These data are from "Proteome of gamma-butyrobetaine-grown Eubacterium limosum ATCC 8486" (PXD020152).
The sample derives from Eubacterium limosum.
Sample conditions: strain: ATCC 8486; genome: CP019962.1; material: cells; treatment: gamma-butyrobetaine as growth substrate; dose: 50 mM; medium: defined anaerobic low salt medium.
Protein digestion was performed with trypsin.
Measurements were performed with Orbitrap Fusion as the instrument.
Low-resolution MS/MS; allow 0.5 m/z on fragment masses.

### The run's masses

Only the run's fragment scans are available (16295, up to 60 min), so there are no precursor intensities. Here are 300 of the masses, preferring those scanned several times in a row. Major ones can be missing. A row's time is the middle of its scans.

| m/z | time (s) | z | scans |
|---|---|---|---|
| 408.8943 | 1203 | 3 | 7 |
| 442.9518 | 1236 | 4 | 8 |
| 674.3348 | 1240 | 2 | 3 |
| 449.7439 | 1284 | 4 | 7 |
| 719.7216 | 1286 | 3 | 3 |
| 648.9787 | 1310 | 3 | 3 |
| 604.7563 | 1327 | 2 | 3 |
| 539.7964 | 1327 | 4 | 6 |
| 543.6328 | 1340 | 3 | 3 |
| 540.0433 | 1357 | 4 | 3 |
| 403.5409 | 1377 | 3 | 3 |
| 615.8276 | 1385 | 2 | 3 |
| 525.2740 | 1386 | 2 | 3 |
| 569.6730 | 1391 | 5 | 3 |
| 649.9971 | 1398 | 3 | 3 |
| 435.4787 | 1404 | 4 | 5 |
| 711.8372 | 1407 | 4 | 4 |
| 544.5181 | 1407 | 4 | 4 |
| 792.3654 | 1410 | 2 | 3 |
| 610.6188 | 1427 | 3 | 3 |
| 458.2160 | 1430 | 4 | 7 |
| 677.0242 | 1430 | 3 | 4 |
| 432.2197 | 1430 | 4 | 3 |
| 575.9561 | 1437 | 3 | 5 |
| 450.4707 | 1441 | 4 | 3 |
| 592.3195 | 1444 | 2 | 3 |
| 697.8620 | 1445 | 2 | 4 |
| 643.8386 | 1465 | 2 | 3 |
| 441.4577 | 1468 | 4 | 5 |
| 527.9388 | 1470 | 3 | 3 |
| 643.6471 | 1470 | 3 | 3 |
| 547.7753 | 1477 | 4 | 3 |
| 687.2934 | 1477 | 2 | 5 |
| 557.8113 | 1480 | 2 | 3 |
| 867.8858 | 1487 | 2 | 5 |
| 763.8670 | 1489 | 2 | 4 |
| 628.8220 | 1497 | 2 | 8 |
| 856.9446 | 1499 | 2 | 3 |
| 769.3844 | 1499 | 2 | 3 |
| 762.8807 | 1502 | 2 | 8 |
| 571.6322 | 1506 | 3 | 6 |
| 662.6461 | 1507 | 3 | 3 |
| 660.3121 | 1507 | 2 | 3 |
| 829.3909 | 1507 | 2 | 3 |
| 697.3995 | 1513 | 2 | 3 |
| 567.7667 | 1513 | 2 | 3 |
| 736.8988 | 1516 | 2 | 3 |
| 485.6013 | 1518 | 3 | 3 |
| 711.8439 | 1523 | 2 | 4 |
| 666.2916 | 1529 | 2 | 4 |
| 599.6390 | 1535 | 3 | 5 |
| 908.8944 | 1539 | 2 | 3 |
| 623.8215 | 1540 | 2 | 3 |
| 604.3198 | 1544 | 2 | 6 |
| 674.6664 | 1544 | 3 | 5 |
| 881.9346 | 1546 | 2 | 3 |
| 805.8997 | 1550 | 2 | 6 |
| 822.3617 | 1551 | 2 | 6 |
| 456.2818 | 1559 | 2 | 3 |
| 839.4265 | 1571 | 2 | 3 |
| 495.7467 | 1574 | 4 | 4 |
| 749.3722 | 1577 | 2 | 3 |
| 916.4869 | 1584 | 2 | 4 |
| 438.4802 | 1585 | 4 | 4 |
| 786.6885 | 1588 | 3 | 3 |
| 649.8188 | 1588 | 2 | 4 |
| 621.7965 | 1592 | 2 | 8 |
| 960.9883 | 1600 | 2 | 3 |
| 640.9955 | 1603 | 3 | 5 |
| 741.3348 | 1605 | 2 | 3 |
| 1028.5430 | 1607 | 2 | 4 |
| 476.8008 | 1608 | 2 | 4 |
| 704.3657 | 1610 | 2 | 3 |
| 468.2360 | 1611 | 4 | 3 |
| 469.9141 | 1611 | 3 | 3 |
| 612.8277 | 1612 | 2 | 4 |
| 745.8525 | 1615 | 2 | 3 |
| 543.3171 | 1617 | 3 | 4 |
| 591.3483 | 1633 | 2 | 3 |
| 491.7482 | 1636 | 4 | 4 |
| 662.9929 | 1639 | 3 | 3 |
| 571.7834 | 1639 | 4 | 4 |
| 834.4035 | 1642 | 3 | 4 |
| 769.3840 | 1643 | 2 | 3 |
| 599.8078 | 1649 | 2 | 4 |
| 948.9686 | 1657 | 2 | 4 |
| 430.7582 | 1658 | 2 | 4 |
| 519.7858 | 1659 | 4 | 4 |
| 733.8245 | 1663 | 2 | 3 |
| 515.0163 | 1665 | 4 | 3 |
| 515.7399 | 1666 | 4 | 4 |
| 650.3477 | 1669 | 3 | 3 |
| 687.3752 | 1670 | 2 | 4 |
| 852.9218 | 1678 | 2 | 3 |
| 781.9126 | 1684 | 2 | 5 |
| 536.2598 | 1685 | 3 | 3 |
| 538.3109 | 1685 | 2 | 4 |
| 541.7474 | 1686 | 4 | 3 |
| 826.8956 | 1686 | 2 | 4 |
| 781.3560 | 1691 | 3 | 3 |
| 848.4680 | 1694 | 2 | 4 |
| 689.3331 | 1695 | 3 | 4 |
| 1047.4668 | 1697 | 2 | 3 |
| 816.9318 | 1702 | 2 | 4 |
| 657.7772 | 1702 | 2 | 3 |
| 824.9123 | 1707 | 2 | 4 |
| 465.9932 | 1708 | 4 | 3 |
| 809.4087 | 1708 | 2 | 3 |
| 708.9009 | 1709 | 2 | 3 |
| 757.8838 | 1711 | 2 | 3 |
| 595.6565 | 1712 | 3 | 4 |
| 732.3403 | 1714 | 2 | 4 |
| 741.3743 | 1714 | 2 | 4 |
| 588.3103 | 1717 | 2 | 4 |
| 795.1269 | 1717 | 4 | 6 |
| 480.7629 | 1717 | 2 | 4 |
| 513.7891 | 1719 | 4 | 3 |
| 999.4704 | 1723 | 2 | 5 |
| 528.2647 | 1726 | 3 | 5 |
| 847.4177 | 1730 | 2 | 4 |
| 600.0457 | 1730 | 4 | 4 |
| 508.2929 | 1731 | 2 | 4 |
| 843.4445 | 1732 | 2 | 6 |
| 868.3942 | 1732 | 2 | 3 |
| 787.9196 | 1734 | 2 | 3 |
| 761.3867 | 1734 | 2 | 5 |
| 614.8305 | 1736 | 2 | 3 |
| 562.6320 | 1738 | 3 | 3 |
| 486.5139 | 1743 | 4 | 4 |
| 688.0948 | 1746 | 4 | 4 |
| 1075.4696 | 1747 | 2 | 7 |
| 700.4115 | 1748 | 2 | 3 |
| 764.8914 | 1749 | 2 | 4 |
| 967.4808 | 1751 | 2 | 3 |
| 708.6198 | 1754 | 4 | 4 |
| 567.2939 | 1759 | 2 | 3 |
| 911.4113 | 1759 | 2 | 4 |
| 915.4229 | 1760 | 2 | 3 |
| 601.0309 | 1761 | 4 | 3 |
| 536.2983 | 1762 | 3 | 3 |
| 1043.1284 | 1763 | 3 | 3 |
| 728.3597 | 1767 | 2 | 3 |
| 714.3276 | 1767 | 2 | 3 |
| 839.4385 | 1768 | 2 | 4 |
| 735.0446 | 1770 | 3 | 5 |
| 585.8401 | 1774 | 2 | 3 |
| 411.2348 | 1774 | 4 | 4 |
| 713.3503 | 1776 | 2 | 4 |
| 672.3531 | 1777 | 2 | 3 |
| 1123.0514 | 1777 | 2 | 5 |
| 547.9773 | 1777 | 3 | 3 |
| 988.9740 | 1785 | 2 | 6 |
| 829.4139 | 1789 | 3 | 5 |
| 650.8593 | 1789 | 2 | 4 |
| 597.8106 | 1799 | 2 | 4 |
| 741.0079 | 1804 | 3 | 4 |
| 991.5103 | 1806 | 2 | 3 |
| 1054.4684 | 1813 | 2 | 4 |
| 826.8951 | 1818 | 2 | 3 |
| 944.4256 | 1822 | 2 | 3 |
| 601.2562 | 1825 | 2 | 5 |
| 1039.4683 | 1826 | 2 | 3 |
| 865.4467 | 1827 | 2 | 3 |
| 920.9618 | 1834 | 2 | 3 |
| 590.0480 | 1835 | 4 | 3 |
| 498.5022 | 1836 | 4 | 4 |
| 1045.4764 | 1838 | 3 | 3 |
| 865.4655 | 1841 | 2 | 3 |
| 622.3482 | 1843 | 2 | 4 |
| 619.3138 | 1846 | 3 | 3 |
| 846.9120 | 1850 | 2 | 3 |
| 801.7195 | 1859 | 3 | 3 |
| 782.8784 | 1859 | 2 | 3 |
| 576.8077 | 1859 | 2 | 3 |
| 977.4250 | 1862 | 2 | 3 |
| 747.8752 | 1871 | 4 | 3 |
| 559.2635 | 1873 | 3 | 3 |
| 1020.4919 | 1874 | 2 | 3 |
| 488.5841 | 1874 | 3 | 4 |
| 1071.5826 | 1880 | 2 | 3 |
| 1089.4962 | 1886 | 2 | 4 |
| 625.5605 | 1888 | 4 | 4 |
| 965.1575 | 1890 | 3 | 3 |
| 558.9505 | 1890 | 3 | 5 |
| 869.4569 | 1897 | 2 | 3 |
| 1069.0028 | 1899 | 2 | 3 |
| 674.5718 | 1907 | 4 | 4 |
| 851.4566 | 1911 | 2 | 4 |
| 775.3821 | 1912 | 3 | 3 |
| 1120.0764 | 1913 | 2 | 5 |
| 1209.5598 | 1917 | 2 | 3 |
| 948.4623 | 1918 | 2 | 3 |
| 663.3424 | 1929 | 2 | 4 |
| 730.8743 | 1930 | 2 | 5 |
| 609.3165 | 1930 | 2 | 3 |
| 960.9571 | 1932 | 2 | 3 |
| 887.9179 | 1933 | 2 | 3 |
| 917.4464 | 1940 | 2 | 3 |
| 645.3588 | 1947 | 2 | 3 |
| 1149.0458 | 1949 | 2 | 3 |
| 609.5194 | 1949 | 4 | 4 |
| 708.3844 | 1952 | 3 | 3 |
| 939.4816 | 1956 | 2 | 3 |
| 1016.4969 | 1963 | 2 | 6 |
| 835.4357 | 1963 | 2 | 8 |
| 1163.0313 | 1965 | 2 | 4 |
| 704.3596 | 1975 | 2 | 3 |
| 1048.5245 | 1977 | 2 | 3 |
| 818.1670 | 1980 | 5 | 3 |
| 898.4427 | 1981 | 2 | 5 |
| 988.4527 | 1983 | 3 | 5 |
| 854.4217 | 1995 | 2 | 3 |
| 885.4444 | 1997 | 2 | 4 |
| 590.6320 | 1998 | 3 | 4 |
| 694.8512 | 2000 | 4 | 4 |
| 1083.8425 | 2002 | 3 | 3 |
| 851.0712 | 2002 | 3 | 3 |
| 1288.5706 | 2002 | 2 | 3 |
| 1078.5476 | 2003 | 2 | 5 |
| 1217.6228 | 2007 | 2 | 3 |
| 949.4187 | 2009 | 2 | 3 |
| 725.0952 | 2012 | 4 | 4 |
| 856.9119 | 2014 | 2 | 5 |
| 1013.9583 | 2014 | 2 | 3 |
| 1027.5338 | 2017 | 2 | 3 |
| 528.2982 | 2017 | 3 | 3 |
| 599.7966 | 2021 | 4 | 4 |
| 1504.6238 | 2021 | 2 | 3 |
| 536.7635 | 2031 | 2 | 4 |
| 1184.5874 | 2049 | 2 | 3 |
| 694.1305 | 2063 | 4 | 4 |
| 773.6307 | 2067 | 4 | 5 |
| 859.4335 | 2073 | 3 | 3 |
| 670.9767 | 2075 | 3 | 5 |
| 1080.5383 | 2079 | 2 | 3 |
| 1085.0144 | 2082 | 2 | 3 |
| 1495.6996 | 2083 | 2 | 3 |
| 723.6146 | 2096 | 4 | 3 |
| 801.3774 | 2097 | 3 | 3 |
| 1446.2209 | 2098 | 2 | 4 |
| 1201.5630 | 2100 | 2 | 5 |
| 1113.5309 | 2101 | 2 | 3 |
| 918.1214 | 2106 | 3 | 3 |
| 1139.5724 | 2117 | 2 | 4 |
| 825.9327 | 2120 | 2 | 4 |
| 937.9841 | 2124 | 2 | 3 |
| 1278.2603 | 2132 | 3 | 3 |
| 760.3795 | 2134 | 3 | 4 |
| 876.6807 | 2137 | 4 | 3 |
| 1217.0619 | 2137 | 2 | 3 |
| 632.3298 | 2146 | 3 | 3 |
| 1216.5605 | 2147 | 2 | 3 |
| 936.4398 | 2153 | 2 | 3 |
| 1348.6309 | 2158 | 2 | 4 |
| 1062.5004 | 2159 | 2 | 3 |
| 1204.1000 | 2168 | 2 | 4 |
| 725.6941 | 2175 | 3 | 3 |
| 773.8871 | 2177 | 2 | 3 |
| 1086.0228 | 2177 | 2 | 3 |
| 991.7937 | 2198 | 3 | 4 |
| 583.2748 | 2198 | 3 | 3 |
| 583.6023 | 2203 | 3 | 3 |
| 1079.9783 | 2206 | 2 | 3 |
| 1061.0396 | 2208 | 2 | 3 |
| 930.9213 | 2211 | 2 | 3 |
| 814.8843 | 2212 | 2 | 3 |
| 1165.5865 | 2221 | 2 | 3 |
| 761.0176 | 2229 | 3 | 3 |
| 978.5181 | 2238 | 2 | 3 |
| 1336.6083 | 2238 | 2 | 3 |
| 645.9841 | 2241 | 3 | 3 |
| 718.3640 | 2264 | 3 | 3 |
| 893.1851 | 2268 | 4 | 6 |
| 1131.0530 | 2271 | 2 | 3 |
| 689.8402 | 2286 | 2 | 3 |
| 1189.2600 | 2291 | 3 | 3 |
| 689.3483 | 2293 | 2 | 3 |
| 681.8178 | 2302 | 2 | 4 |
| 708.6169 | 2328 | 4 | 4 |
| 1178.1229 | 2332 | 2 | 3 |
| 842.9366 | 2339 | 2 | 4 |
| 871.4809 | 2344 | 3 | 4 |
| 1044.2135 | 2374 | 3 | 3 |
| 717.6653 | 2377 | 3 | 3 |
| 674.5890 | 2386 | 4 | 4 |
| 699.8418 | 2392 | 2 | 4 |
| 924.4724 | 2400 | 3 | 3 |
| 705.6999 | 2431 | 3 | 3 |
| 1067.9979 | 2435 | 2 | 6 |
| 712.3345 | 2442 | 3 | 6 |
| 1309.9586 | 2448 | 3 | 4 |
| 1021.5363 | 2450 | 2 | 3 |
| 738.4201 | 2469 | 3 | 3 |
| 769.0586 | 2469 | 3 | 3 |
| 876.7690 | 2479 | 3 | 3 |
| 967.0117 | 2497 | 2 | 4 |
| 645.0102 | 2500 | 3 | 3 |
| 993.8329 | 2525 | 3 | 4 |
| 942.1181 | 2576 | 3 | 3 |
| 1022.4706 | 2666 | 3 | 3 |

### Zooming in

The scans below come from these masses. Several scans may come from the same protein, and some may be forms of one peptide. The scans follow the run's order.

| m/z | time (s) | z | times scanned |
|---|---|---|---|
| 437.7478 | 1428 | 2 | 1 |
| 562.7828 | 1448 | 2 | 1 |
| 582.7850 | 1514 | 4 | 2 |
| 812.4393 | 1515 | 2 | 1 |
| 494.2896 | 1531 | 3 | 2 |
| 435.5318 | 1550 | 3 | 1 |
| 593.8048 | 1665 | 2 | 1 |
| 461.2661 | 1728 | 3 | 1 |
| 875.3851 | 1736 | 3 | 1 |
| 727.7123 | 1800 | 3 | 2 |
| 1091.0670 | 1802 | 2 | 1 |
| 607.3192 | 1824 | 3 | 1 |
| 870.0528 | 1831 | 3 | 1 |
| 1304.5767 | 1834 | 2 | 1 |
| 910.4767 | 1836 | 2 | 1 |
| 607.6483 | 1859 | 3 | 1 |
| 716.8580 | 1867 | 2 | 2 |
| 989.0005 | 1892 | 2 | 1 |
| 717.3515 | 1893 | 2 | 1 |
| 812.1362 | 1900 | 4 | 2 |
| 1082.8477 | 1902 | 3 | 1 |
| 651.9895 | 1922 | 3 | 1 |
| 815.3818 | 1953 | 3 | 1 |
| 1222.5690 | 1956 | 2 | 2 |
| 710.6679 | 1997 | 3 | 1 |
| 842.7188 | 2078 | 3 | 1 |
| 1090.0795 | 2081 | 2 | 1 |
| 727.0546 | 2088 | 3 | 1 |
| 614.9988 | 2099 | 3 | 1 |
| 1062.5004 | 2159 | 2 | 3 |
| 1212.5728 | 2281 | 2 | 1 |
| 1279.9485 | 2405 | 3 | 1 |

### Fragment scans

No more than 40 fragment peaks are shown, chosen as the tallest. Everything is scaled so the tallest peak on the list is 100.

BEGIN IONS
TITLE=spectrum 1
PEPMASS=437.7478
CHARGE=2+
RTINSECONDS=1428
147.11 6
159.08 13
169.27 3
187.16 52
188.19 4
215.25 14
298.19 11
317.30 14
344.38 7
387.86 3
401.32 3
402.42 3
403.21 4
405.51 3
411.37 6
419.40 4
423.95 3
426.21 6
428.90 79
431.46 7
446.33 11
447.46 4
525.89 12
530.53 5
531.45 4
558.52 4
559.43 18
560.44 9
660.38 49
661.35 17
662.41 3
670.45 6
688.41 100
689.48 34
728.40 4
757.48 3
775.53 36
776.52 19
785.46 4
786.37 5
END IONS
Rank 1: VSEIEGLK 0.99
Fragment assignments: 147.11 y1; 159.08 a2; 169.27 b2-H2O; 187.16 b2; 298.19 b3-H2O; 317.30 y3; 401.32 a4; 411.37 b4-H2O; 428.90 precursor-H2O++; 446.33 y4; 447.46 y4 M+1; 559.43 y5; 560.44 y5 M+1; 670.45 y6-H2O; 688.41 y6; 689.48 y6 M+1; 728.40 b7; 757.48 y7-H2O; 775.53 y7; 776.52 y7 M+1

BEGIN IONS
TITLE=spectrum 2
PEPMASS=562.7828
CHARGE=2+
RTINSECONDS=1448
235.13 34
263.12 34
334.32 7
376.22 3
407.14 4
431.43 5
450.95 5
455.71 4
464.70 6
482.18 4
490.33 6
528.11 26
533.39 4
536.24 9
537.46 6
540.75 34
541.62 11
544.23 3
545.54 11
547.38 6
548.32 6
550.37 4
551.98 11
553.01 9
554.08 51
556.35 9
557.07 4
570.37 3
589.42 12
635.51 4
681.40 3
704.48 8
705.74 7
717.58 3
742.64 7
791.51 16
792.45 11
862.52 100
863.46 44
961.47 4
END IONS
Rank 1: YVASDVDSIR 0.99
Fragment assignments: 235.13 a2; 263.12 b2; 334.32 b3; 490.33 y4; 536.24 b5; 554.08 precursor-H2O++; 589.42 y5; 635.51 b6; 704.48 y6; 791.51 y7; 792.45 y7 M+1; 862.52 y8; 863.46 y8 M+1; 961.47 y9

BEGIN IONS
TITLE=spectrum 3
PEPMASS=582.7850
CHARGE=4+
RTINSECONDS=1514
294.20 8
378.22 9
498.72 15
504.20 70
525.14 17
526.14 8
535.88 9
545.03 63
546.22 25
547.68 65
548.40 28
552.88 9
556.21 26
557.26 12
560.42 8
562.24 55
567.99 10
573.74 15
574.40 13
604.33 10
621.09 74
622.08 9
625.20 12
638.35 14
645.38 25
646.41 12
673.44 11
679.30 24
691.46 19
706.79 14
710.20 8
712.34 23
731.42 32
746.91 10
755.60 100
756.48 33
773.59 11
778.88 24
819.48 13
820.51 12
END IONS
Rank 1: HGVYFSKPGN(+0.98)GIC(+57.02)HQVEIER 0.95
Fragment assignments: 294.20 b3; 504.20 y13+++; 535.88 y8++ or b10-H2O++; 545.03 b10++; 562.24 b15+++; 573.74 b11++; 604.33 b5; 621.09 y10++; 645.38 y5; 646.41 y5 M+1; 679.30 y17+++; 691.46 b6; 706.79 y12++; 710.20 b13++; 712.34 y18+++; 731.42 y19+++; 755.60 y13++; 773.59 y6; 819.48 b7 or y14++

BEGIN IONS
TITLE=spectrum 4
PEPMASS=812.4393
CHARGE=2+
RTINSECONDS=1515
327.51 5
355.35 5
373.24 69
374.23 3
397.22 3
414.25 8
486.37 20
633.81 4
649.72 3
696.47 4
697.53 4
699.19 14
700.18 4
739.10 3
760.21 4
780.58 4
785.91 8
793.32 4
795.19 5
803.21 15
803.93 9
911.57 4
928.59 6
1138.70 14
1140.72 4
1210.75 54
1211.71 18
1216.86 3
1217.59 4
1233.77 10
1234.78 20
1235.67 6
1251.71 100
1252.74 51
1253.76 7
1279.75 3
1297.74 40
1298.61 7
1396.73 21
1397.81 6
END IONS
Rank 1: VQVSPNATQNVIPEK 0.99
Fragment assignments: 355.35 y3-H2O; 373.24 y3; 374.23 y3 M+1; 397.22 b4-NH3; 414.25 b4; 486.37 y4; 696.47 b7; 699.19 y13++; 780.58 b8-NH3; 803.21 precursor-H2O++; 911.57 y8-NH3; 928.59 y8; 1138.70 b11; 1210.75 y11; 1211.71 y11 M+1; 1233.77 b12-H2O; 1234.78 b12-NH3; 1235.67 b12-NH3 M+1; 1251.71 b12; 1252.74 b12 M+1; 1279.75 y12-H2O; 1297.74 y12; 1298.61 y12 M+1; 1396.73 y13; 1397.81 y13 M+1

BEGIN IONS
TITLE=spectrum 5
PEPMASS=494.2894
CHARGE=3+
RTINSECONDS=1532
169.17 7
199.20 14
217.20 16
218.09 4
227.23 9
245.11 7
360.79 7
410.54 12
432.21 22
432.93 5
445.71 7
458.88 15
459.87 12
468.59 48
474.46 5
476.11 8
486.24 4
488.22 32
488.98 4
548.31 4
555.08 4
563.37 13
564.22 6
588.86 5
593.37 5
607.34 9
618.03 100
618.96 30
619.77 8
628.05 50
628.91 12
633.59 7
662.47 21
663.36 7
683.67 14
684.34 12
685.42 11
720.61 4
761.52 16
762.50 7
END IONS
Rank 1: IIKDHLVVGEMVK 0.99
Fragment assignments: 199.20 a2; 227.23 b2; 360.79 b6++; 410.54 b7++; 563.37 y5; 564.22 y5 M+1; 607.34 b5; 628.05 y11++; 662.47 y6; 663.36 y6 M+1; 684.34 y12++; 720.61 b6; 761.52 y7; 762.50 y7 M+1

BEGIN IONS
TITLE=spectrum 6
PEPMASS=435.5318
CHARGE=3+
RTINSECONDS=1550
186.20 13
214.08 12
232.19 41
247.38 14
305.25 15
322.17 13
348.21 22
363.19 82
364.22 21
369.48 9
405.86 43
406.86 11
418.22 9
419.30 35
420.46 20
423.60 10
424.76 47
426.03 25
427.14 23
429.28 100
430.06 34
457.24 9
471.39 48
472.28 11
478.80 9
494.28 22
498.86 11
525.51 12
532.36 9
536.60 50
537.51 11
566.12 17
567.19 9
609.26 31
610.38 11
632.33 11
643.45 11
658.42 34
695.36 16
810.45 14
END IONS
Rank 1: SEHVIEDMMGR selected as M+1 0.99
Fragment assignments: 232.19 y2; 305.25 y5++; 348.21 b6++; 363.19 y3; 364.22 y3 M+1; 405.86 b7++; 429.28 precursor-H2O+++; 471.39 b8++; 494.28 y4; 536.60 b9++; 609.26 y5; 610.38 y5 M+1; 695.36 b6; 810.45 b7

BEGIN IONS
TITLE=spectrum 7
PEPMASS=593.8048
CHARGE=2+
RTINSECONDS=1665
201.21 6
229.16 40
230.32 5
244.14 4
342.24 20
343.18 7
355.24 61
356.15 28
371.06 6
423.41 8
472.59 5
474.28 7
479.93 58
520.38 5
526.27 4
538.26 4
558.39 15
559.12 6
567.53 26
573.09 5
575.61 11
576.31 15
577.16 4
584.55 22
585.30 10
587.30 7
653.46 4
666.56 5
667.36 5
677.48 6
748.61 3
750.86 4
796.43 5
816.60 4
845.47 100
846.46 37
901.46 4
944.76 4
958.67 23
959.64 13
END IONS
Rank 1: VELPDIEM(+15.99)PK 0.99
Fragment assignments: 201.21 a2; 229.16 b2; 244.14 y2; 342.24 b3; 423.41 y7++; 479.93 y8++; 520.38 y4; 667.36 b6; 796.43 b7; 845.47 y7; 846.46 y7 M+1; 958.67 y8; 959.64 y8 M+1

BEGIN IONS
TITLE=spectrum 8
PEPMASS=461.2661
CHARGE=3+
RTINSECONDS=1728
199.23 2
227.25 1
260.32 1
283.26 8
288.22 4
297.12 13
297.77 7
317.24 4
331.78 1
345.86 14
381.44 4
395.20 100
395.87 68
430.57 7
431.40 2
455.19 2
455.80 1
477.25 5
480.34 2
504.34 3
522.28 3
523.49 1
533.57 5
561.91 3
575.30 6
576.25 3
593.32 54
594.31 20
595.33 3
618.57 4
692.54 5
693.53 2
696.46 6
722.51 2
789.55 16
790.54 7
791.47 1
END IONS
Rank 1: EHAALAPVYLGIK 0.99
Fragment assignments: 297.12 b6++ or y5++; 317.24 y3; 345.86 b7++; 395.20 y7++ or b8++; 504.34 b5-H2O; 522.28 b5; 533.57 b10++; 561.91 b11++; 593.32 y5 or b6; 692.54 y6; 693.53 y6 M+1; 789.55 y7 or b8

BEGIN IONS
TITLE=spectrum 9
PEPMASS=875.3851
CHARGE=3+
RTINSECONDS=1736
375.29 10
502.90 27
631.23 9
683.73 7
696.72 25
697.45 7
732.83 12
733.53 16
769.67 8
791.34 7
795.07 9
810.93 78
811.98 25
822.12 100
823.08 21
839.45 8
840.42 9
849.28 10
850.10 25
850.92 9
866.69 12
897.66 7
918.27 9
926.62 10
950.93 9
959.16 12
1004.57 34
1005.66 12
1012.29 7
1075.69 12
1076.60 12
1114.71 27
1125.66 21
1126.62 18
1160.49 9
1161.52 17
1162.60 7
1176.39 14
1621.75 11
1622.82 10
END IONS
Rank 1: ILEC(+57.02)GC(+57.02)GPC(+57.02)IGM(+15.99)GQAPC(+57.02)TDGVSLR 0.90
Fragment assignments: 375.29 y3; 502.90 y9++; 631.23 y12++; 732.83 y14++; 810.93 b15++; 918.27 y17++; 1004.57 y9; 1005.66 y9 M+1; 1075.69 y10; 1125.66 b21++; 1160.49 b10

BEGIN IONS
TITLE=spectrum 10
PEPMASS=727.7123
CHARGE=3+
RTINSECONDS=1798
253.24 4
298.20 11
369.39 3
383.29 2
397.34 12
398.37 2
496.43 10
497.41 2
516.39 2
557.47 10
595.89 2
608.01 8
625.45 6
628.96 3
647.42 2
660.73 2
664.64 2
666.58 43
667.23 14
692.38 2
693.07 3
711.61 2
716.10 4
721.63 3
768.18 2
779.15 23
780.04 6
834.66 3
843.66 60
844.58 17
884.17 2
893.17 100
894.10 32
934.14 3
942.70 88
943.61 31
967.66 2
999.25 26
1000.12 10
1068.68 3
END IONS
Rank 1: ALIVVEDNITTDHIMPSNAK 0.99
Fragment assignments: 298.20 b3; 369.39 a4; 397.34 b4; 398.37 b4 M+1; 496.43 b5; 497.41 b5 M+1; 516.39 y5; 557.47 y10++; 608.01 y11++; 625.45 b6; 628.96 y17+++; 647.42 y6; 666.58 y18+++; 711.61 b13++; 721.63 y13++; 779.15 y14++; 834.66 y15-H2O++; 843.66 y15++; 893.17 y16++; 942.70 y17++; 967.66 b9; 999.25 y18++; 1068.68 b10

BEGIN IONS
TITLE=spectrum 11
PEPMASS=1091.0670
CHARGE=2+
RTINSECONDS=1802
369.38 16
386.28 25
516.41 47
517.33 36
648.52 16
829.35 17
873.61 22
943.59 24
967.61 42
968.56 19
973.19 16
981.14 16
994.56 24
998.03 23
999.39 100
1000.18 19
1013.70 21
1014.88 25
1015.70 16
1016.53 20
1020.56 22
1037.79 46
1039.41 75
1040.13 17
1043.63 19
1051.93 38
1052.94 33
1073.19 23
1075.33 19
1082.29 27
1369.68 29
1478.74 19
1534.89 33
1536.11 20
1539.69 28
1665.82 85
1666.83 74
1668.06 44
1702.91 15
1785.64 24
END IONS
The same neutral mass as scan 10, at another charge and at about the same time. Recurring here: that scan's b9, y5 and y18++.
Rank 1: ALIVVEDNITTDHIMPSNAK 0.60
Fragment assignments: 369.38 a4; 516.41 y5; 967.61 b9; 968.56 b9 M+1; 994.56 y9-H2O; 999.39 y18++; 1082.29 precursor-H2O++; 1534.89 b14; 1539.69 y14-NH3; 1665.82 b15; 1666.83 b15 M+1

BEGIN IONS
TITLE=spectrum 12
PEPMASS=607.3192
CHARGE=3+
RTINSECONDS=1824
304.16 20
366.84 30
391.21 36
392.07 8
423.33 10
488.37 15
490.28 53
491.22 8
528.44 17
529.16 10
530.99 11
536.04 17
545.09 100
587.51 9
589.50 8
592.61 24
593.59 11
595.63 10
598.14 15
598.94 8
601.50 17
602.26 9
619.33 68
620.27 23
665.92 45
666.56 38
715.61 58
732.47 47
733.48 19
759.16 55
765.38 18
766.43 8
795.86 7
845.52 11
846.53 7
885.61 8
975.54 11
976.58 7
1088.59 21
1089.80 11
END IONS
Rank 1: TKNEEYPLLIEVSER 0.99
Fragment assignments: 304.16 y2; 366.84 y6++; 391.21 y3; 392.07 y3 M+1; 488.37 b8++; 490.28 y4; 491.22 y4 M+1; 528.44 y9++; 536.04 b9-H2O++; 545.09 b9++; 619.33 y5; 620.27 y5 M+1; 665.92 b11++; 715.61 b12++; 732.47 y6; 733.48 y6 M+1; 759.16 b13++; 765.38 b6; 766.43 b6 M+1; 795.86 y13++; 845.52 y7; 846.53 y7 M+1; 975.54 b8; 976.58 b8 M+1; 1088.59 b9

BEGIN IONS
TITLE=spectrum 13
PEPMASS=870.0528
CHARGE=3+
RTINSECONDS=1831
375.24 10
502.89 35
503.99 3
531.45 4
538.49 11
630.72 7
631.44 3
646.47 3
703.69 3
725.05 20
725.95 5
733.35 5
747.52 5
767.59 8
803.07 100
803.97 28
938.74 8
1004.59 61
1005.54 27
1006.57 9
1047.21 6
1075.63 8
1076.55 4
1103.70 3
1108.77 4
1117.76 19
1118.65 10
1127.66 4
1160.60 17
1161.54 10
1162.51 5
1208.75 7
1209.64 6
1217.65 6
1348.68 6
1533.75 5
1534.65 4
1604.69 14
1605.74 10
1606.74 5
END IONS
Compared with scan 9, this peptide measures about 16.00 Da lighter. Shared peaks include scan 9's b10, y3, y9, y9++ and y10. Shifted by that mass, divided by the ion's charge: scan 9's b15++ to 803.07, b21++ to 1117.76, y14++ to 725.05.
Rank 1: ILEC(+57.02)GC(+57.02)GPC(+57.02)IGMGQAPC(+57.02)TDGVSLR 0.90
Fragment assignments: 375.24 y3; 502.89 y9++; 531.45 y5; 538.49 y10++; 646.47 y6; 725.05 y14++; 733.35 b6; 747.52 y7; 767.59 b14++; 803.07 b15++; 938.74 y18++; 1004.59 y9; 1005.54 y9 M+1; 1047.21 y20++; 1075.63 y10; 1076.55 y10 M+1; 1108.77 b21-H2O++; 1117.76 b21++; 1160.60 b10; 1161.54 b10 M+1; 1208.75 b23-H2O++; 1217.65 b11; 1348.68 b12; 1533.75 b14; 1534.65 b14 M+1; 1604.69 b15; 1605.74 b15 M+1

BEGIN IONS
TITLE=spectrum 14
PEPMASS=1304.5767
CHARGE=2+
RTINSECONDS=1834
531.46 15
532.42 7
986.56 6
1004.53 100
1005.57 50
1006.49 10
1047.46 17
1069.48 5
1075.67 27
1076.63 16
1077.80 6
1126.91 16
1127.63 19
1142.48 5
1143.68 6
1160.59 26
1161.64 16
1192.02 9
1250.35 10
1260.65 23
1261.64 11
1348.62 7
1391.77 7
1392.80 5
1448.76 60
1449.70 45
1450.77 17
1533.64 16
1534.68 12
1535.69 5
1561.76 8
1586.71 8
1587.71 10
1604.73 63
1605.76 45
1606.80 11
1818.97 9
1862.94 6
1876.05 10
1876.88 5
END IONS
The same neutral mass as scan 13, at another charge and at about the same time. Shared peaks include that scan's b10, b12, b14, b15, y5, y9 and y10.
Rank 1: ILEC(+57.02)GC(+57.02)GPC(+57.02)IGMGQAPC(+57.02)TDGVSLR 0.90
Fragment assignments: 531.46 y5; 532.42 y5 M+1; 986.56 y9-H2O; 1004.53 y9; 1005.57 y9 M+1; 1047.46 b9; 1075.67 y10; 1076.63 y10 M+1; 1126.91 y21++; 1142.48 b10-H2O; 1160.59 b10; 1161.64 b10 M+1; 1260.65 y12; 1261.64 y12 M+1; 1348.62 b12; 1391.77 y13; 1392.80 y13 M+1; 1448.76 y14; 1449.70 y14 M+1; 1533.64 b14; 1534.68 b14 M+1; 1561.76 y15; 1586.71 b15-H2O; 1587.71 b15-NH3; 1604.73 b15; 1605.76 b15 M+1; 1818.97 y17; 1876.05 y18; 1876.88 y18 M+1

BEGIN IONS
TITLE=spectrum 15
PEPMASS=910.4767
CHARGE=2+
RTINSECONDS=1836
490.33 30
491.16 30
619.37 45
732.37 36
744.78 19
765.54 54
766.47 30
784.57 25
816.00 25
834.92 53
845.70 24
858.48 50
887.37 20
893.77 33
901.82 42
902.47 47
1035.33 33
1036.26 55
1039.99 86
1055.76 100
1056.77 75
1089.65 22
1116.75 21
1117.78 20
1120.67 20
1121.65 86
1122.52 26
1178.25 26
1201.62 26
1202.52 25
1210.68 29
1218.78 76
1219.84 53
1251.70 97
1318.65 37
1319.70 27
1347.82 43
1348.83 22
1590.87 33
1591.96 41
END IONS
The same neutral mass as scan 12, at another charge and at about the same time. Recurring here: scan 12's b6, y4, y5, y6 and y7.
Rank 1: TKNEEYPLLIEVSER 0.99
Fragment assignments: 490.33 y4; 619.37 y5; 732.37 y6; 765.54 b6; 766.47 b6 M+1; 845.70 y7; 901.82 precursor-H2O++; 1055.76 y9; 1056.77 y9 M+1; 1201.62 b10; 1218.78 y10; 1219.84 y10 M+1; 1347.82 y11; 1348.83 y11 M+1; 1590.87 y13; 1591.96 y13 M+1

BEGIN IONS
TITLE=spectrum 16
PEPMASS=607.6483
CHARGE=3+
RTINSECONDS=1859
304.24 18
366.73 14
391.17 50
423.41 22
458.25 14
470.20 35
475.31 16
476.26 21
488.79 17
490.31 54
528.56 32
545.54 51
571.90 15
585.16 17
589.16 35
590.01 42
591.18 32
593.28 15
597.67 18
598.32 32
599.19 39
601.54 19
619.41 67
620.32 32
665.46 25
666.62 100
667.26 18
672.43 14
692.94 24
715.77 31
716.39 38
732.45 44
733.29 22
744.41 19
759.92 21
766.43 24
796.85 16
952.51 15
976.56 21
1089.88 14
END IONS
Against scan 15, the neutral mass is about 0.98 Da heavier. Shared peaks include that scan's y4, y5 and y6.
Rank 1: TKN(+0.98)EEYPLLIEVSER 0.90
Fragment assignments: 304.24 y2; 366.73 y6++; 391.17 y3; 423.41 y7++ or b7-H2O++; 488.79 b8++; 490.31 y4; 528.56 y9++; 545.54 b9++; 619.41 y5; 620.32 y5 M+1; 665.46 y11-H2O++; 666.62 b11++; 715.77 b12++; 732.45 y6; 733.29 y6 M+1; 766.43 b6; 796.85 y13++; 976.56 b8

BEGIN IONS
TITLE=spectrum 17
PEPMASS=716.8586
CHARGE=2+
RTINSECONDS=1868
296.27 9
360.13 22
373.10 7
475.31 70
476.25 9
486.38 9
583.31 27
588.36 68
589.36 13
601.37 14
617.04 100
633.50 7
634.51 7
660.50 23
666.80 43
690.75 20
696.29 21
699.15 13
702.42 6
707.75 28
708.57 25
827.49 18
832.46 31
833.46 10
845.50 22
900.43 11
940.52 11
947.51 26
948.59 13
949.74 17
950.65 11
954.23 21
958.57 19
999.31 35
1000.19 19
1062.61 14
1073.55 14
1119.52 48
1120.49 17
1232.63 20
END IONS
Rank 1: ISLGDDLMIDNAR 0.99
Fragment assignments: 296.27 b3-H2O; 360.13 y3 or y6++; 475.31 y4; 476.25 y4 M+1; 486.38 b5; 583.31 b6-H2O; 588.36 y5; 589.36 y5 M+1; 601.37 b6; 617.04 y11++; 660.50 y12++; 702.42 y6-NH3; 707.75 precursor-H2O++; 827.49 b8-H2O; 832.46 y7; 833.46 y7 M+1; 845.50 b8; 940.52 b9-H2O; 947.51 y8; 948.59 y8 M+1; 958.57 b9; 1062.61 y9; 1073.55 b10; 1119.52 y10; 1120.49 y10 M+1; 1232.63 y11

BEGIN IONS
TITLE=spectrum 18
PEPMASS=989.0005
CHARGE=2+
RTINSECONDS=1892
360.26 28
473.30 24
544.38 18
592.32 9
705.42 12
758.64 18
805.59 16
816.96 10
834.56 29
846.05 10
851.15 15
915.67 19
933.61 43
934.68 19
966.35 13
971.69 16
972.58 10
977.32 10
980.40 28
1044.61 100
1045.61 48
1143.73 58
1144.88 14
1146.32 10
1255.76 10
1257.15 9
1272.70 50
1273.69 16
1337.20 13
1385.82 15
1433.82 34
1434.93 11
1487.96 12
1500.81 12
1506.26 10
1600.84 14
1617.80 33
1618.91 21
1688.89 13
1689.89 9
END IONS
Rank 1: IYAEDIEVGNDTLALANR 0.99
Fragment assignments: 360.26 y3; 473.30 y4; 544.38 y5; 592.32 b5; 705.42 b6; 758.64 y7; 834.56 b7; 851.15 y16++; 915.67 b8-H2O; 933.61 b8; 934.68 b8 M+1; 980.40 precursor-H2O++; 1044.61 y10; 1045.61 y10 M+1; 1143.73 y11; 1144.88 y11 M+1; 1255.76 y12-NH3; 1272.70 y12; 1273.69 y12 M+1; 1385.82 y13; 1433.82 b13; 1434.93 b13 M+1; 1500.81 y14; 1600.84 b15-NH3; 1617.80 b15; 1618.91 b15 M+1; 1688.89 b16; 1689.89 b16 M+1

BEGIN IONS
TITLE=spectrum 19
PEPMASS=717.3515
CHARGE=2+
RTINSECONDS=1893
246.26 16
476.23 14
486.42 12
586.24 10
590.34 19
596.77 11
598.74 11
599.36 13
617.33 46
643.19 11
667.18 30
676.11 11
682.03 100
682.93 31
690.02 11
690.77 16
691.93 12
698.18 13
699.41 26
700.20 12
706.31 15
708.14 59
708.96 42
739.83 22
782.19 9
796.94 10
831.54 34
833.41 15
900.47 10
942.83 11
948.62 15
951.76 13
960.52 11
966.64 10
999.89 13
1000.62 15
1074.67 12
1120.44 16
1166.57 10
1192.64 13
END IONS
Rank 1: ISLGDDLMIDN(+0.98)AR 0.90
Fragment assignments: 246.26 y2; 476.23 y4; 486.42 b5; 617.33 y11++; 708.14 precursor-H2O++; 833.41 y7; 948.62 y8; 1120.44 y10

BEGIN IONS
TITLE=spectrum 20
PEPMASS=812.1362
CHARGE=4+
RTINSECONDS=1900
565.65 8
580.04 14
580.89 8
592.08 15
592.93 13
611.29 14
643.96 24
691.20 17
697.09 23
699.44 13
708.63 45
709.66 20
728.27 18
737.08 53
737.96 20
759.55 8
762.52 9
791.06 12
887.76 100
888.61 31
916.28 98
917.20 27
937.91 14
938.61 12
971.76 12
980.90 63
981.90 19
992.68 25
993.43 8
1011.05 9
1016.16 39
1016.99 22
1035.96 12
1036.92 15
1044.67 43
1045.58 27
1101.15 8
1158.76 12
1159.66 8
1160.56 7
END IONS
Rank 1: SLAYIDHNMLQEGPENMDDHIYIQTVAK 0.90
Fragment assignments: 580.04 b10++; 592.08 y15+++; 611.29 y16+++; 643.96 b11++; 708.63 b12++; 737.08 b13++; 887.76 y15++; 916.28 y16++; 980.90 y17++; 1016.16 y26+++; 1044.67 y18++; 1101.15 y19++; 1158.76 b10; 1159.66 b10 M+1

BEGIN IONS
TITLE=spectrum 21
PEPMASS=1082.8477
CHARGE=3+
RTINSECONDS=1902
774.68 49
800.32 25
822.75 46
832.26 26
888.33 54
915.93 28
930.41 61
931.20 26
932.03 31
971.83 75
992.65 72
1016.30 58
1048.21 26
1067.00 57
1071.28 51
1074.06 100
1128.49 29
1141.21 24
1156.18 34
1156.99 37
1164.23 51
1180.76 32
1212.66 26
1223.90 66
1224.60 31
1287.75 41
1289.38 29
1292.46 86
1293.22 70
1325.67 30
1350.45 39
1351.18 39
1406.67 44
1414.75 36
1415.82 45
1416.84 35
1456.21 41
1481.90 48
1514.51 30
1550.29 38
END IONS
Rank 1: SLAYIDHNMLQEGPENMDDHIYIQTVAK selected as M+1 0.90
Fragment assignments: 800.32 b7; 915.93 y16++; 1156.18 b20++; 1212.66 b21++; 1223.90 y21++; 1292.46 y22++; 1350.45 b23++; 1414.75 b24++; 1550.29 b27++

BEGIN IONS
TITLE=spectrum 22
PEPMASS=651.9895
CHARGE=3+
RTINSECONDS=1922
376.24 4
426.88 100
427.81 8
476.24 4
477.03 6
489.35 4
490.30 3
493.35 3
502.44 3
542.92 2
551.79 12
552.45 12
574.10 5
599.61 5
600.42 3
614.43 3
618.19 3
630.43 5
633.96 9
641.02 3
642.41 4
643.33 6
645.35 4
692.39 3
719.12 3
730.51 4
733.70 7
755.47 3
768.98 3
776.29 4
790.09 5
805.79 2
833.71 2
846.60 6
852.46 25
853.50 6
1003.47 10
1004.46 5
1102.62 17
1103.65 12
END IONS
Rank 1: DFLIN(+0.98)DNAVVPPAPEGER 0.80 / DFLINDN(+0.98)AVVPPAPEGER 0.15
Fragment assignments (best match): 376.24 b3; 426.88 y8++; 476.24 y9++; 489.35 b4; 502.44 b9++; 551.79 b10++; 755.47 y7; 790.09 y15++; 846.60 y16++; 852.46 y8; 853.50 y8 M+1; 1003.47 b9; 1004.46 b9 M+1; 1102.62 b10; 1103.65 b10 M+1

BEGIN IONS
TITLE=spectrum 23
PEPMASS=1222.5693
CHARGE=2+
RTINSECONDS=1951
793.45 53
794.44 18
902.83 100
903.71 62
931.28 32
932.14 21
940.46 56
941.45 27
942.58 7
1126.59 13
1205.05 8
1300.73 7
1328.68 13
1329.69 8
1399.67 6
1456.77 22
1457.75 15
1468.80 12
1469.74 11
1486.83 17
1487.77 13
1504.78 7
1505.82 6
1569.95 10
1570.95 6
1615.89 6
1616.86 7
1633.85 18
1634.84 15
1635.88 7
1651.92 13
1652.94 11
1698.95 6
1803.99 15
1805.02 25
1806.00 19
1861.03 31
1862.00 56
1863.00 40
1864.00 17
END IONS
Rank 1: ATVTNMGAELGATTSVFPSDDMTK 0.90
Fragment assignments: 793.45 y7; 794.44 y7 M+1; 940.46 y8; 941.45 y8 M+1; 1126.59 y10; 1300.73 b14-H2O; 1328.68 y12; 1329.69 y12 M+1; 1399.67 y13; 1456.77 y14; 1457.75 y14 M+1; 1486.83 b16-H2O; 1504.78 b16; 1505.82 b16 M+1; 1569.95 y15; 1570.95 y15 M+1; 1633.85 b17-H2O; 1651.92 b17; 1652.94 b17 M+1; 1698.95 y16

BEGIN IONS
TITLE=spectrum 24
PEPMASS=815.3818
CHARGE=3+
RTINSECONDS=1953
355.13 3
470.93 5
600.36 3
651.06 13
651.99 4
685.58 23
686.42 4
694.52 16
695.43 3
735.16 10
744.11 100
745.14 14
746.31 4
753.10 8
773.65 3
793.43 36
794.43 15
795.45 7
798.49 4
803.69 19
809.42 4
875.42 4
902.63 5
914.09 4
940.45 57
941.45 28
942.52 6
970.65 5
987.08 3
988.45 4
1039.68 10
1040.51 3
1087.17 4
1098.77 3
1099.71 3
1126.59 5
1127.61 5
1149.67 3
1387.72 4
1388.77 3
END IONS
Same neutral mass as scan 23, in a different charge state and at about the same time. The peaks in common include scan 23's y7, y8 and y10.
Rank 1: ATVTNMGAELGATTSVFPSDDMTK 0.90
Fragment assignments: 470.93 y8++; 651.06 b14-H2O++; 694.52 b15-H2O++; 744.11 b16-H2O++; 753.10 b16++; 793.43 y7; 794.43 y7 M+1; 875.42 b9; 914.09 y18++; 940.45 y8; 941.45 y8 M+1; 988.45 b10; 1039.68 y9; 1040.51 y9 M+1; 1087.17 y21++; 1126.59 y10; 1127.61 y22-H2O++; 1149.67 b23++; 1387.72 b15-H2O; 1388.77 b15-H2O M+1

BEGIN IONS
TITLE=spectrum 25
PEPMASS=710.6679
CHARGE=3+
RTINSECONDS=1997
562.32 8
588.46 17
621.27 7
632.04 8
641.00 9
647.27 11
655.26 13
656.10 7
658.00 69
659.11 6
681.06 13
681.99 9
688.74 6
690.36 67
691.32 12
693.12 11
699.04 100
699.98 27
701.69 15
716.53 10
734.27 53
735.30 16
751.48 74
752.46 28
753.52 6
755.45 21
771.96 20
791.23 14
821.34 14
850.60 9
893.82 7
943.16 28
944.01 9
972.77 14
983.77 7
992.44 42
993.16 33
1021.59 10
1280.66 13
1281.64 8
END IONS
Rank 1: GEDFTALSADSDAVYDQVVK 0.90
Fragment assignments: 562.32 y10++; 588.46 y5; 621.27 b6; 632.04 b13-H2O++; 641.00 b13++; 655.26 y12++; 690.36 b14++; 699.04 y13++; 716.53 b7-H2O; 734.27 b7; 735.30 b7 M+1; 751.48 y6; 752.46 y6 M+1; 755.45 y14++; 771.96 b15++; 791.23 y15++; 821.34 b8; 850.60 y7; 893.82 b17++; 943.16 b18++; 972.77 y18++; 983.77 b19-H2O++; 992.44 b19++; 1280.66 b13; 1281.64 b13 M+1

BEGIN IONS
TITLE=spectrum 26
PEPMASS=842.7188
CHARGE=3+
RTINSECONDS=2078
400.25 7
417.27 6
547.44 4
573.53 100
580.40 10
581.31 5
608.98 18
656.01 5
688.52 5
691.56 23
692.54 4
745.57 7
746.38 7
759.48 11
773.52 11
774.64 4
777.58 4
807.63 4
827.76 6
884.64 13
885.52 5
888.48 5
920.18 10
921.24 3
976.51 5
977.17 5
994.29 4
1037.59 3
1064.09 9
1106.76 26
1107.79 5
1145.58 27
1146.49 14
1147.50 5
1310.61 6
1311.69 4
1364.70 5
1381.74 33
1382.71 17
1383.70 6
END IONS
Rank 1: SNIPYLADYC(+57.02)LAPC(+57.02)DPEFPQR 0.99
Fragment assignments: 400.25 y3; 547.44 y4; 573.53 y9++; 608.98 y10++; 656.01 b11++; 688.52 b6; 691.56 b12++; 745.57 y12++; 759.48 b7; 773.52 y6; 774.64 y6 M+1; 884.64 y14++; 888.48 y7; 920.18 y15++; 976.51 y16++; 1037.59 b9; 1064.09 b18++; 1106.76 y18++; 1145.58 y9; 1146.49 y9 M+1; 1310.61 b11; 1364.70 b12-NH3; 1381.74 b12; 1382.71 b12 M+1

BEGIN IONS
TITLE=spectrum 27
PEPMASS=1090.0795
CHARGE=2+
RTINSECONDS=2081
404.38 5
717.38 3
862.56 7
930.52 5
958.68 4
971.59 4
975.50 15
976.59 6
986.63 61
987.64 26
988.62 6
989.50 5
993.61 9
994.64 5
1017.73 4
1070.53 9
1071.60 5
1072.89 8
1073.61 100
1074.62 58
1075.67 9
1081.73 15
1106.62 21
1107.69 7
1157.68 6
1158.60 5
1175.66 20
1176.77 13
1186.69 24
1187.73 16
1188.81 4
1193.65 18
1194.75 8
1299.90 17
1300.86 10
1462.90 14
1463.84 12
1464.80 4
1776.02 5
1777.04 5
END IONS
Rank 1: SGTVSADVYLLSPETAAISAVK 0.90
Fragment assignments: 404.38 y4; 717.38 b8; 862.56 b9-H2O; 958.68 y19-H2O++; 975.50 b10-H2O; 976.59 b10-H2O M+1; 986.63 y10; 987.64 y10 M+1; 993.61 b10; 994.64 b10 M+1; 1073.61 y11; 1074.62 y11 M+1; 1106.62 b11; 1107.69 b11 M+1; 1175.66 b12-H2O; 1176.77 b12-H2O M+1; 1186.69 y12; 1187.73 y12 M+1; 1193.65 b12; 1194.75 b12 M+1; 1299.90 y13; 1300.86 y13 M+1; 1462.90 y14; 1463.84 y14 M+1; 1776.02 b18; 1777.04 b18 M+1

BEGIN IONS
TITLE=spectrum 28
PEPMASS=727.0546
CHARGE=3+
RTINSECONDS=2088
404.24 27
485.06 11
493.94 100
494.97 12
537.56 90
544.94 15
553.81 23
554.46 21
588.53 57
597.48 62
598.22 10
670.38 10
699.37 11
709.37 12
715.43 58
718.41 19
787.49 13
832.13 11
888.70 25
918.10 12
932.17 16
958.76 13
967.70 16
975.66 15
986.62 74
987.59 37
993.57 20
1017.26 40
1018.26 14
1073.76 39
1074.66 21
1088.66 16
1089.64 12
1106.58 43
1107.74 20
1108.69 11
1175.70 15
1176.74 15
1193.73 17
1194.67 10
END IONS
The same neutral mass as scan 27, at another charge and at about the same time. Shared peaks include that scan's b10, b11, b12, y4, y10 and y11.
Rank 1: SGTVSADVYLLSPETAAISAVK 0.90
Fragment assignments: 404.24 y4; 493.94 y10++; 537.56 y11++; 544.94 b11-H2O++; 553.81 b11++; 588.53 y6; 597.48 b12++; 699.37 b8-H2O; 787.49 b16-H2O++; 832.13 b17++; 888.70 b18++; 918.10 y18++; 932.17 b19++; 958.76 b20-H2O++ or y19-H2O++; 967.70 y19++ or b20++; 975.66 b10-H2O; 986.62 y10; 987.59 y10 M+1; 993.57 b10; 1017.26 b21++; 1073.76 y11; 1074.66 y11 M+1; 1088.66 b11-H2O; 1089.64 b11-H2O M+1; 1106.58 b11; 1107.74 b11 M+1; 1175.70 b12-H2O; 1193.73 b12; 1194.67 b12 M+1

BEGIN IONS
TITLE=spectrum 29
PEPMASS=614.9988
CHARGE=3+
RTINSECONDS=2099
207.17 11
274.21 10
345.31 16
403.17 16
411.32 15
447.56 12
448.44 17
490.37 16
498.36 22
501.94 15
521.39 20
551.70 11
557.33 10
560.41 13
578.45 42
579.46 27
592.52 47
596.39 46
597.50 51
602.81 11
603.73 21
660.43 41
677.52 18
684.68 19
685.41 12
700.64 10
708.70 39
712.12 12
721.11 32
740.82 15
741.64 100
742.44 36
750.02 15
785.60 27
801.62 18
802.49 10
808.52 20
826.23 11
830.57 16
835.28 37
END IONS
Rank 1: SSEVPEIVTAGLDTVAVR 0.90
Fragment assignments: 274.21 y2; 345.31 y3; 403.17 b4; 498.36 b10-H2O++; 501.94 y10++; 551.70 y11++; 592.52 b12++; 660.43 y6; 700.64 b14++; 712.12 y14-H2O++; 721.11 y14++; 750.02 b15++; 785.60 b16++; 826.23 b17-H2O++ or y16-H2O++; 830.57 y8; 835.28 y16++ or b17++

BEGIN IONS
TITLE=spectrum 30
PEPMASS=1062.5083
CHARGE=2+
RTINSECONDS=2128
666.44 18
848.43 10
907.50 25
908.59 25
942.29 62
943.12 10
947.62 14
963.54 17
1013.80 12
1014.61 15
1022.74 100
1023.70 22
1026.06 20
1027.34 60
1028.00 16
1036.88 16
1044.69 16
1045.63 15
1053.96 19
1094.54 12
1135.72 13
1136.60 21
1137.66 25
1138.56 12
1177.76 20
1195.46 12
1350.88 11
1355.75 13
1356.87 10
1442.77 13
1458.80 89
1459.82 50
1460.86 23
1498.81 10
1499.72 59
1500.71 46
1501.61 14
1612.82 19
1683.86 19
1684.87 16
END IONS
Rank 1: VNQVAIGSC(+57.02)TN(+0.98)SSWLDLMK 0.75
Fragment assignments: 1094.54 y9; 1195.46 y10; 1355.75 y11; 1356.87 y11 M+1; 1442.77 y12; 1499.72 y13; 1500.71 y13 M+1; 1612.82 y14; 1683.86 y15; 1684.87 y15 M+1

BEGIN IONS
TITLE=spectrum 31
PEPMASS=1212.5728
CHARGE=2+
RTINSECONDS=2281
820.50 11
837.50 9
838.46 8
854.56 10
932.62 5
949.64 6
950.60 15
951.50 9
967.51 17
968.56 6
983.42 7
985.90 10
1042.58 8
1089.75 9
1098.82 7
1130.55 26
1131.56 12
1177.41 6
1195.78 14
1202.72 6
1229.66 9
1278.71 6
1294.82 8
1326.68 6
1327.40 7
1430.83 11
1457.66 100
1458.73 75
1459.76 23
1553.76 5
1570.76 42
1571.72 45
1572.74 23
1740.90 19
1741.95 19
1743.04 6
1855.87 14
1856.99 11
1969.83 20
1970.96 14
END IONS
Rank 1: NNLINN(+0.98)GILPMVFENEADYDK 0.90
Fragment assignments: 837.50 b8-NH3; 854.56 b8 or y7; 949.64 b9-H2O; 950.60 b9-NH3; 951.50 b9-NH3 M+1; 967.51 b9; 968.56 b9 M+1; 983.42 y8; 985.90 y17++; 1089.75 y19-H2O++; 1098.82 y19++; 1130.55 y9; 1131.56 y9 M+1; 1195.78 b11; 1229.66 y10; 1294.82 b12; 1457.66 y12; 1458.73 y12 M+1; 1570.76 y13; 1571.72 y13 M+1; 1740.90 y15; 1741.95 y15 M+1; 1855.87 y16; 1856.99 y16 M+1; 1969.83 y17; 1970.96 y17 M+1

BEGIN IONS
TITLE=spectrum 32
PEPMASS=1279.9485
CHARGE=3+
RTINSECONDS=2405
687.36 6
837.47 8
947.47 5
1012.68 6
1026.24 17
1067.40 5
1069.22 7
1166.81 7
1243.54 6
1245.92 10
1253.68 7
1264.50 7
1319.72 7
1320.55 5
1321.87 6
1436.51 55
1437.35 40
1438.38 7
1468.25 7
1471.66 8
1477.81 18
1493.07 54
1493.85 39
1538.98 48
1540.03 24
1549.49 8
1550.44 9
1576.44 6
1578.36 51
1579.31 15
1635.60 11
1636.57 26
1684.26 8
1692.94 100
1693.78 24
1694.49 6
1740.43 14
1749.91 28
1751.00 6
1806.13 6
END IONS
Rank 1: NNLINN(+0.98)GILPMVFENEADYDKISLGDDLMIDNAR 0.20 / NNLINNGILPMVFEN(+0.98)EADYDKISLGDDLMIDNAR 0.20
Fragment assignments (best match): 837.47 b8-NH3; 947.47 y8; 1319.72 y12; 1320.55 y12 M+1; 1436.51 y25++; 1493.07 y26++; 1549.49 y27++; 1635.60 y29++

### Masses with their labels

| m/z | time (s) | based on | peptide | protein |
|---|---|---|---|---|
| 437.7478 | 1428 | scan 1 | VSEIEGLK | Aconitate hydratase (A0AAC9W2T9) |
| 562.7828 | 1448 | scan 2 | YVASDVDSIR | Hydrogenase assembly protein HupF (A0AAC9QVR8) |
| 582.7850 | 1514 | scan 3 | HGVYFSKPGN(+0.98)GIC(+57.02)HQVEIER | Aconitate hydratase (A0AAC9W2T9) |
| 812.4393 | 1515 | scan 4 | VQVSPNATQNVIPEK | Threonylcarbamoyl-AMP synthase (A0AAC9QSV1) |
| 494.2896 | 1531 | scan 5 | IIKDHLVVGEMVK | Aconitate hydratase (A0AAC9W2T9) |
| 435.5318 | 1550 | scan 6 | SEHVIEDMMGR selected as M+1 | Threonylcarbamoyl-AMP synthase (A0AAC9QSV1) |
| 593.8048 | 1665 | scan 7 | VELPDIEM(+15.99)PK | Aconitate hydratase (A0AAC9W2T9) |
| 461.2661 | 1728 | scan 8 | EHAALAPVYLGIK | Aconitate hydratase (A0AAC9W2T9) |
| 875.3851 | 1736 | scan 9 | ILEC(+57.02)GC(+57.02)GPC(+57.02)IGM(+15.99)GQAPC(+57.02)TDGVSLR | Aconitate hydratase (A0AAC9W2T9) |
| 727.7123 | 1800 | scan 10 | ALIVVEDNITTDHIMPSNAK | Aconitate hydratase (A0AAC9W2T9) |
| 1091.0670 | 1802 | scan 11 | ALIVVEDNITTDHIMPSNAK (uncertain) | Aconitate hydratase (A0AAC9W2T9), if the peptide is right |
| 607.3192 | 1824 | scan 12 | TKNEEYPLLIEVSER | Aconitate hydratase (A0AAC9W2T9) |
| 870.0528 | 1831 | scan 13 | ILEC(+57.02)GC(+57.02)GPC(+57.02)IGMGQAPC(+57.02)TDGVSLR | Aconitate hydratase (A0AAC9W2T9) |
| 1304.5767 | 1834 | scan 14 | ILEC(+57.02)GC(+57.02)GPC(+57.02)IGMGQAPC(+57.02)TDGVSLR | Aconitate hydratase (A0AAC9W2T9) |
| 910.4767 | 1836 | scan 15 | TKNEEYPLLIEVSER | Aconitate hydratase (A0AAC9W2T9) |
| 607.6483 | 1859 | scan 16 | TKN(+0.98)EEYPLLIEVSER | Aconitate hydratase (A0AAC9W2T9) |
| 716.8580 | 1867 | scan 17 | ISLGDDLMIDNAR | Aconitate hydratase (A0AAC9W2T9) |
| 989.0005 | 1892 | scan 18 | IYAEDIEVGNDTLALANR | Threonylcarbamoyl-AMP synthase (A0AAC9QSV1) |
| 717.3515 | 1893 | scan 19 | ISLGDDLMIDN(+0.98)AR | Aconitate hydratase (A0AAC9W2T9) |
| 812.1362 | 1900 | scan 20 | SLAYIDHNMLQEGPENMDDHIYIQTVAK | Aconitate hydratase (A0AAC9W2T9) |
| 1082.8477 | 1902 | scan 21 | SLAYIDHNMLQEGPENMDDHIYIQTVAK selected as M+1 | Aconitate hydratase (A0AAC9W2T9) |
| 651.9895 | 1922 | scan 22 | DFLIN(+0.98)DNAVVPPAPEGER (site uncertain) | Aconitate hydratase (A0AAC9W2T9) |
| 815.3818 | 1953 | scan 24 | ATVTNMGAELGATTSVFPSDDMTK | Aconitate hydratase (A0AAC9W2T9) |
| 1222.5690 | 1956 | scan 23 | ATVTNMGAELGATTSVFPSDDMTK | Aconitate hydratase (A0AAC9W2T9) |
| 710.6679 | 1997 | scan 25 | GEDFTALSADSDAVYDQVVK | Aconitate hydratase (A0AAC9W2T9) |
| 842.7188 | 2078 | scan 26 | SNIPYLADYC(+57.02)LAPC(+57.02)DPEFPQR | Aconitate hydratase (A0AAC9W2T9) |
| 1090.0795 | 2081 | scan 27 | SGTVSADVYLLSPETAAISAVK | Aconitate hydratase (A0AAC9W2T9) |
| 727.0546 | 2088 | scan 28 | SGTVSADVYLLSPETAAISAVK | Aconitate hydratase (A0AAC9W2T9) |
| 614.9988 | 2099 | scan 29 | SSEVPEIVTAGLDTVAVR | Threonylcarbamoyl-AMP synthase (A0AAC9QSV1) |
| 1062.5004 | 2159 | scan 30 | VNQVAIGSC(+57.02)TN(+0.98)SSWLDLMK (uncertain) | Aconitate hydratase (A0AAC9W2T9), if the peptide is right |
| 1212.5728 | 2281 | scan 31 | NNLINN(+0.98)GILPMVFENEADYDK | Aconitate hydratase (A0AAC9W2T9) |
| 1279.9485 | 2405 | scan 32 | NNLINN(+0.98)GILPMVFENEADYDKISLGDDLMIDNAR (only a guess) | Aconitate hydratase (A0AAC9W2T9), if the peptide is right |

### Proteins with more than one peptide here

- Scans 1, 3, 5, 7, 8, 9, 10, 12, 13, 14, 15, 16, 17, 19, 20, 21, 22, 23, 24, 25, 26, 27, 28 and 31: 16 peptides of Aconitate hydratase (B2M23_07205, A0AAC9W2T9). These scans cover residues 9-21, 59-86, 88-107, 208-231, 240-259, 281-288, 352-375, 385-406, 416-443, 469-488, 494-514, 536-548, 561-594 and 608-622 of its 640 residues. Scans 11, 30 and 32 may belong here too.
- Scans 4, 6, 18 and 29: 4 peptides of Threonylcarbamoyl-AMP synthase (B2M23_05940, A0AAC9QSV1). These scans cover residues 106-123, 157-167, 213-227 and 318-335 of its 345 residues.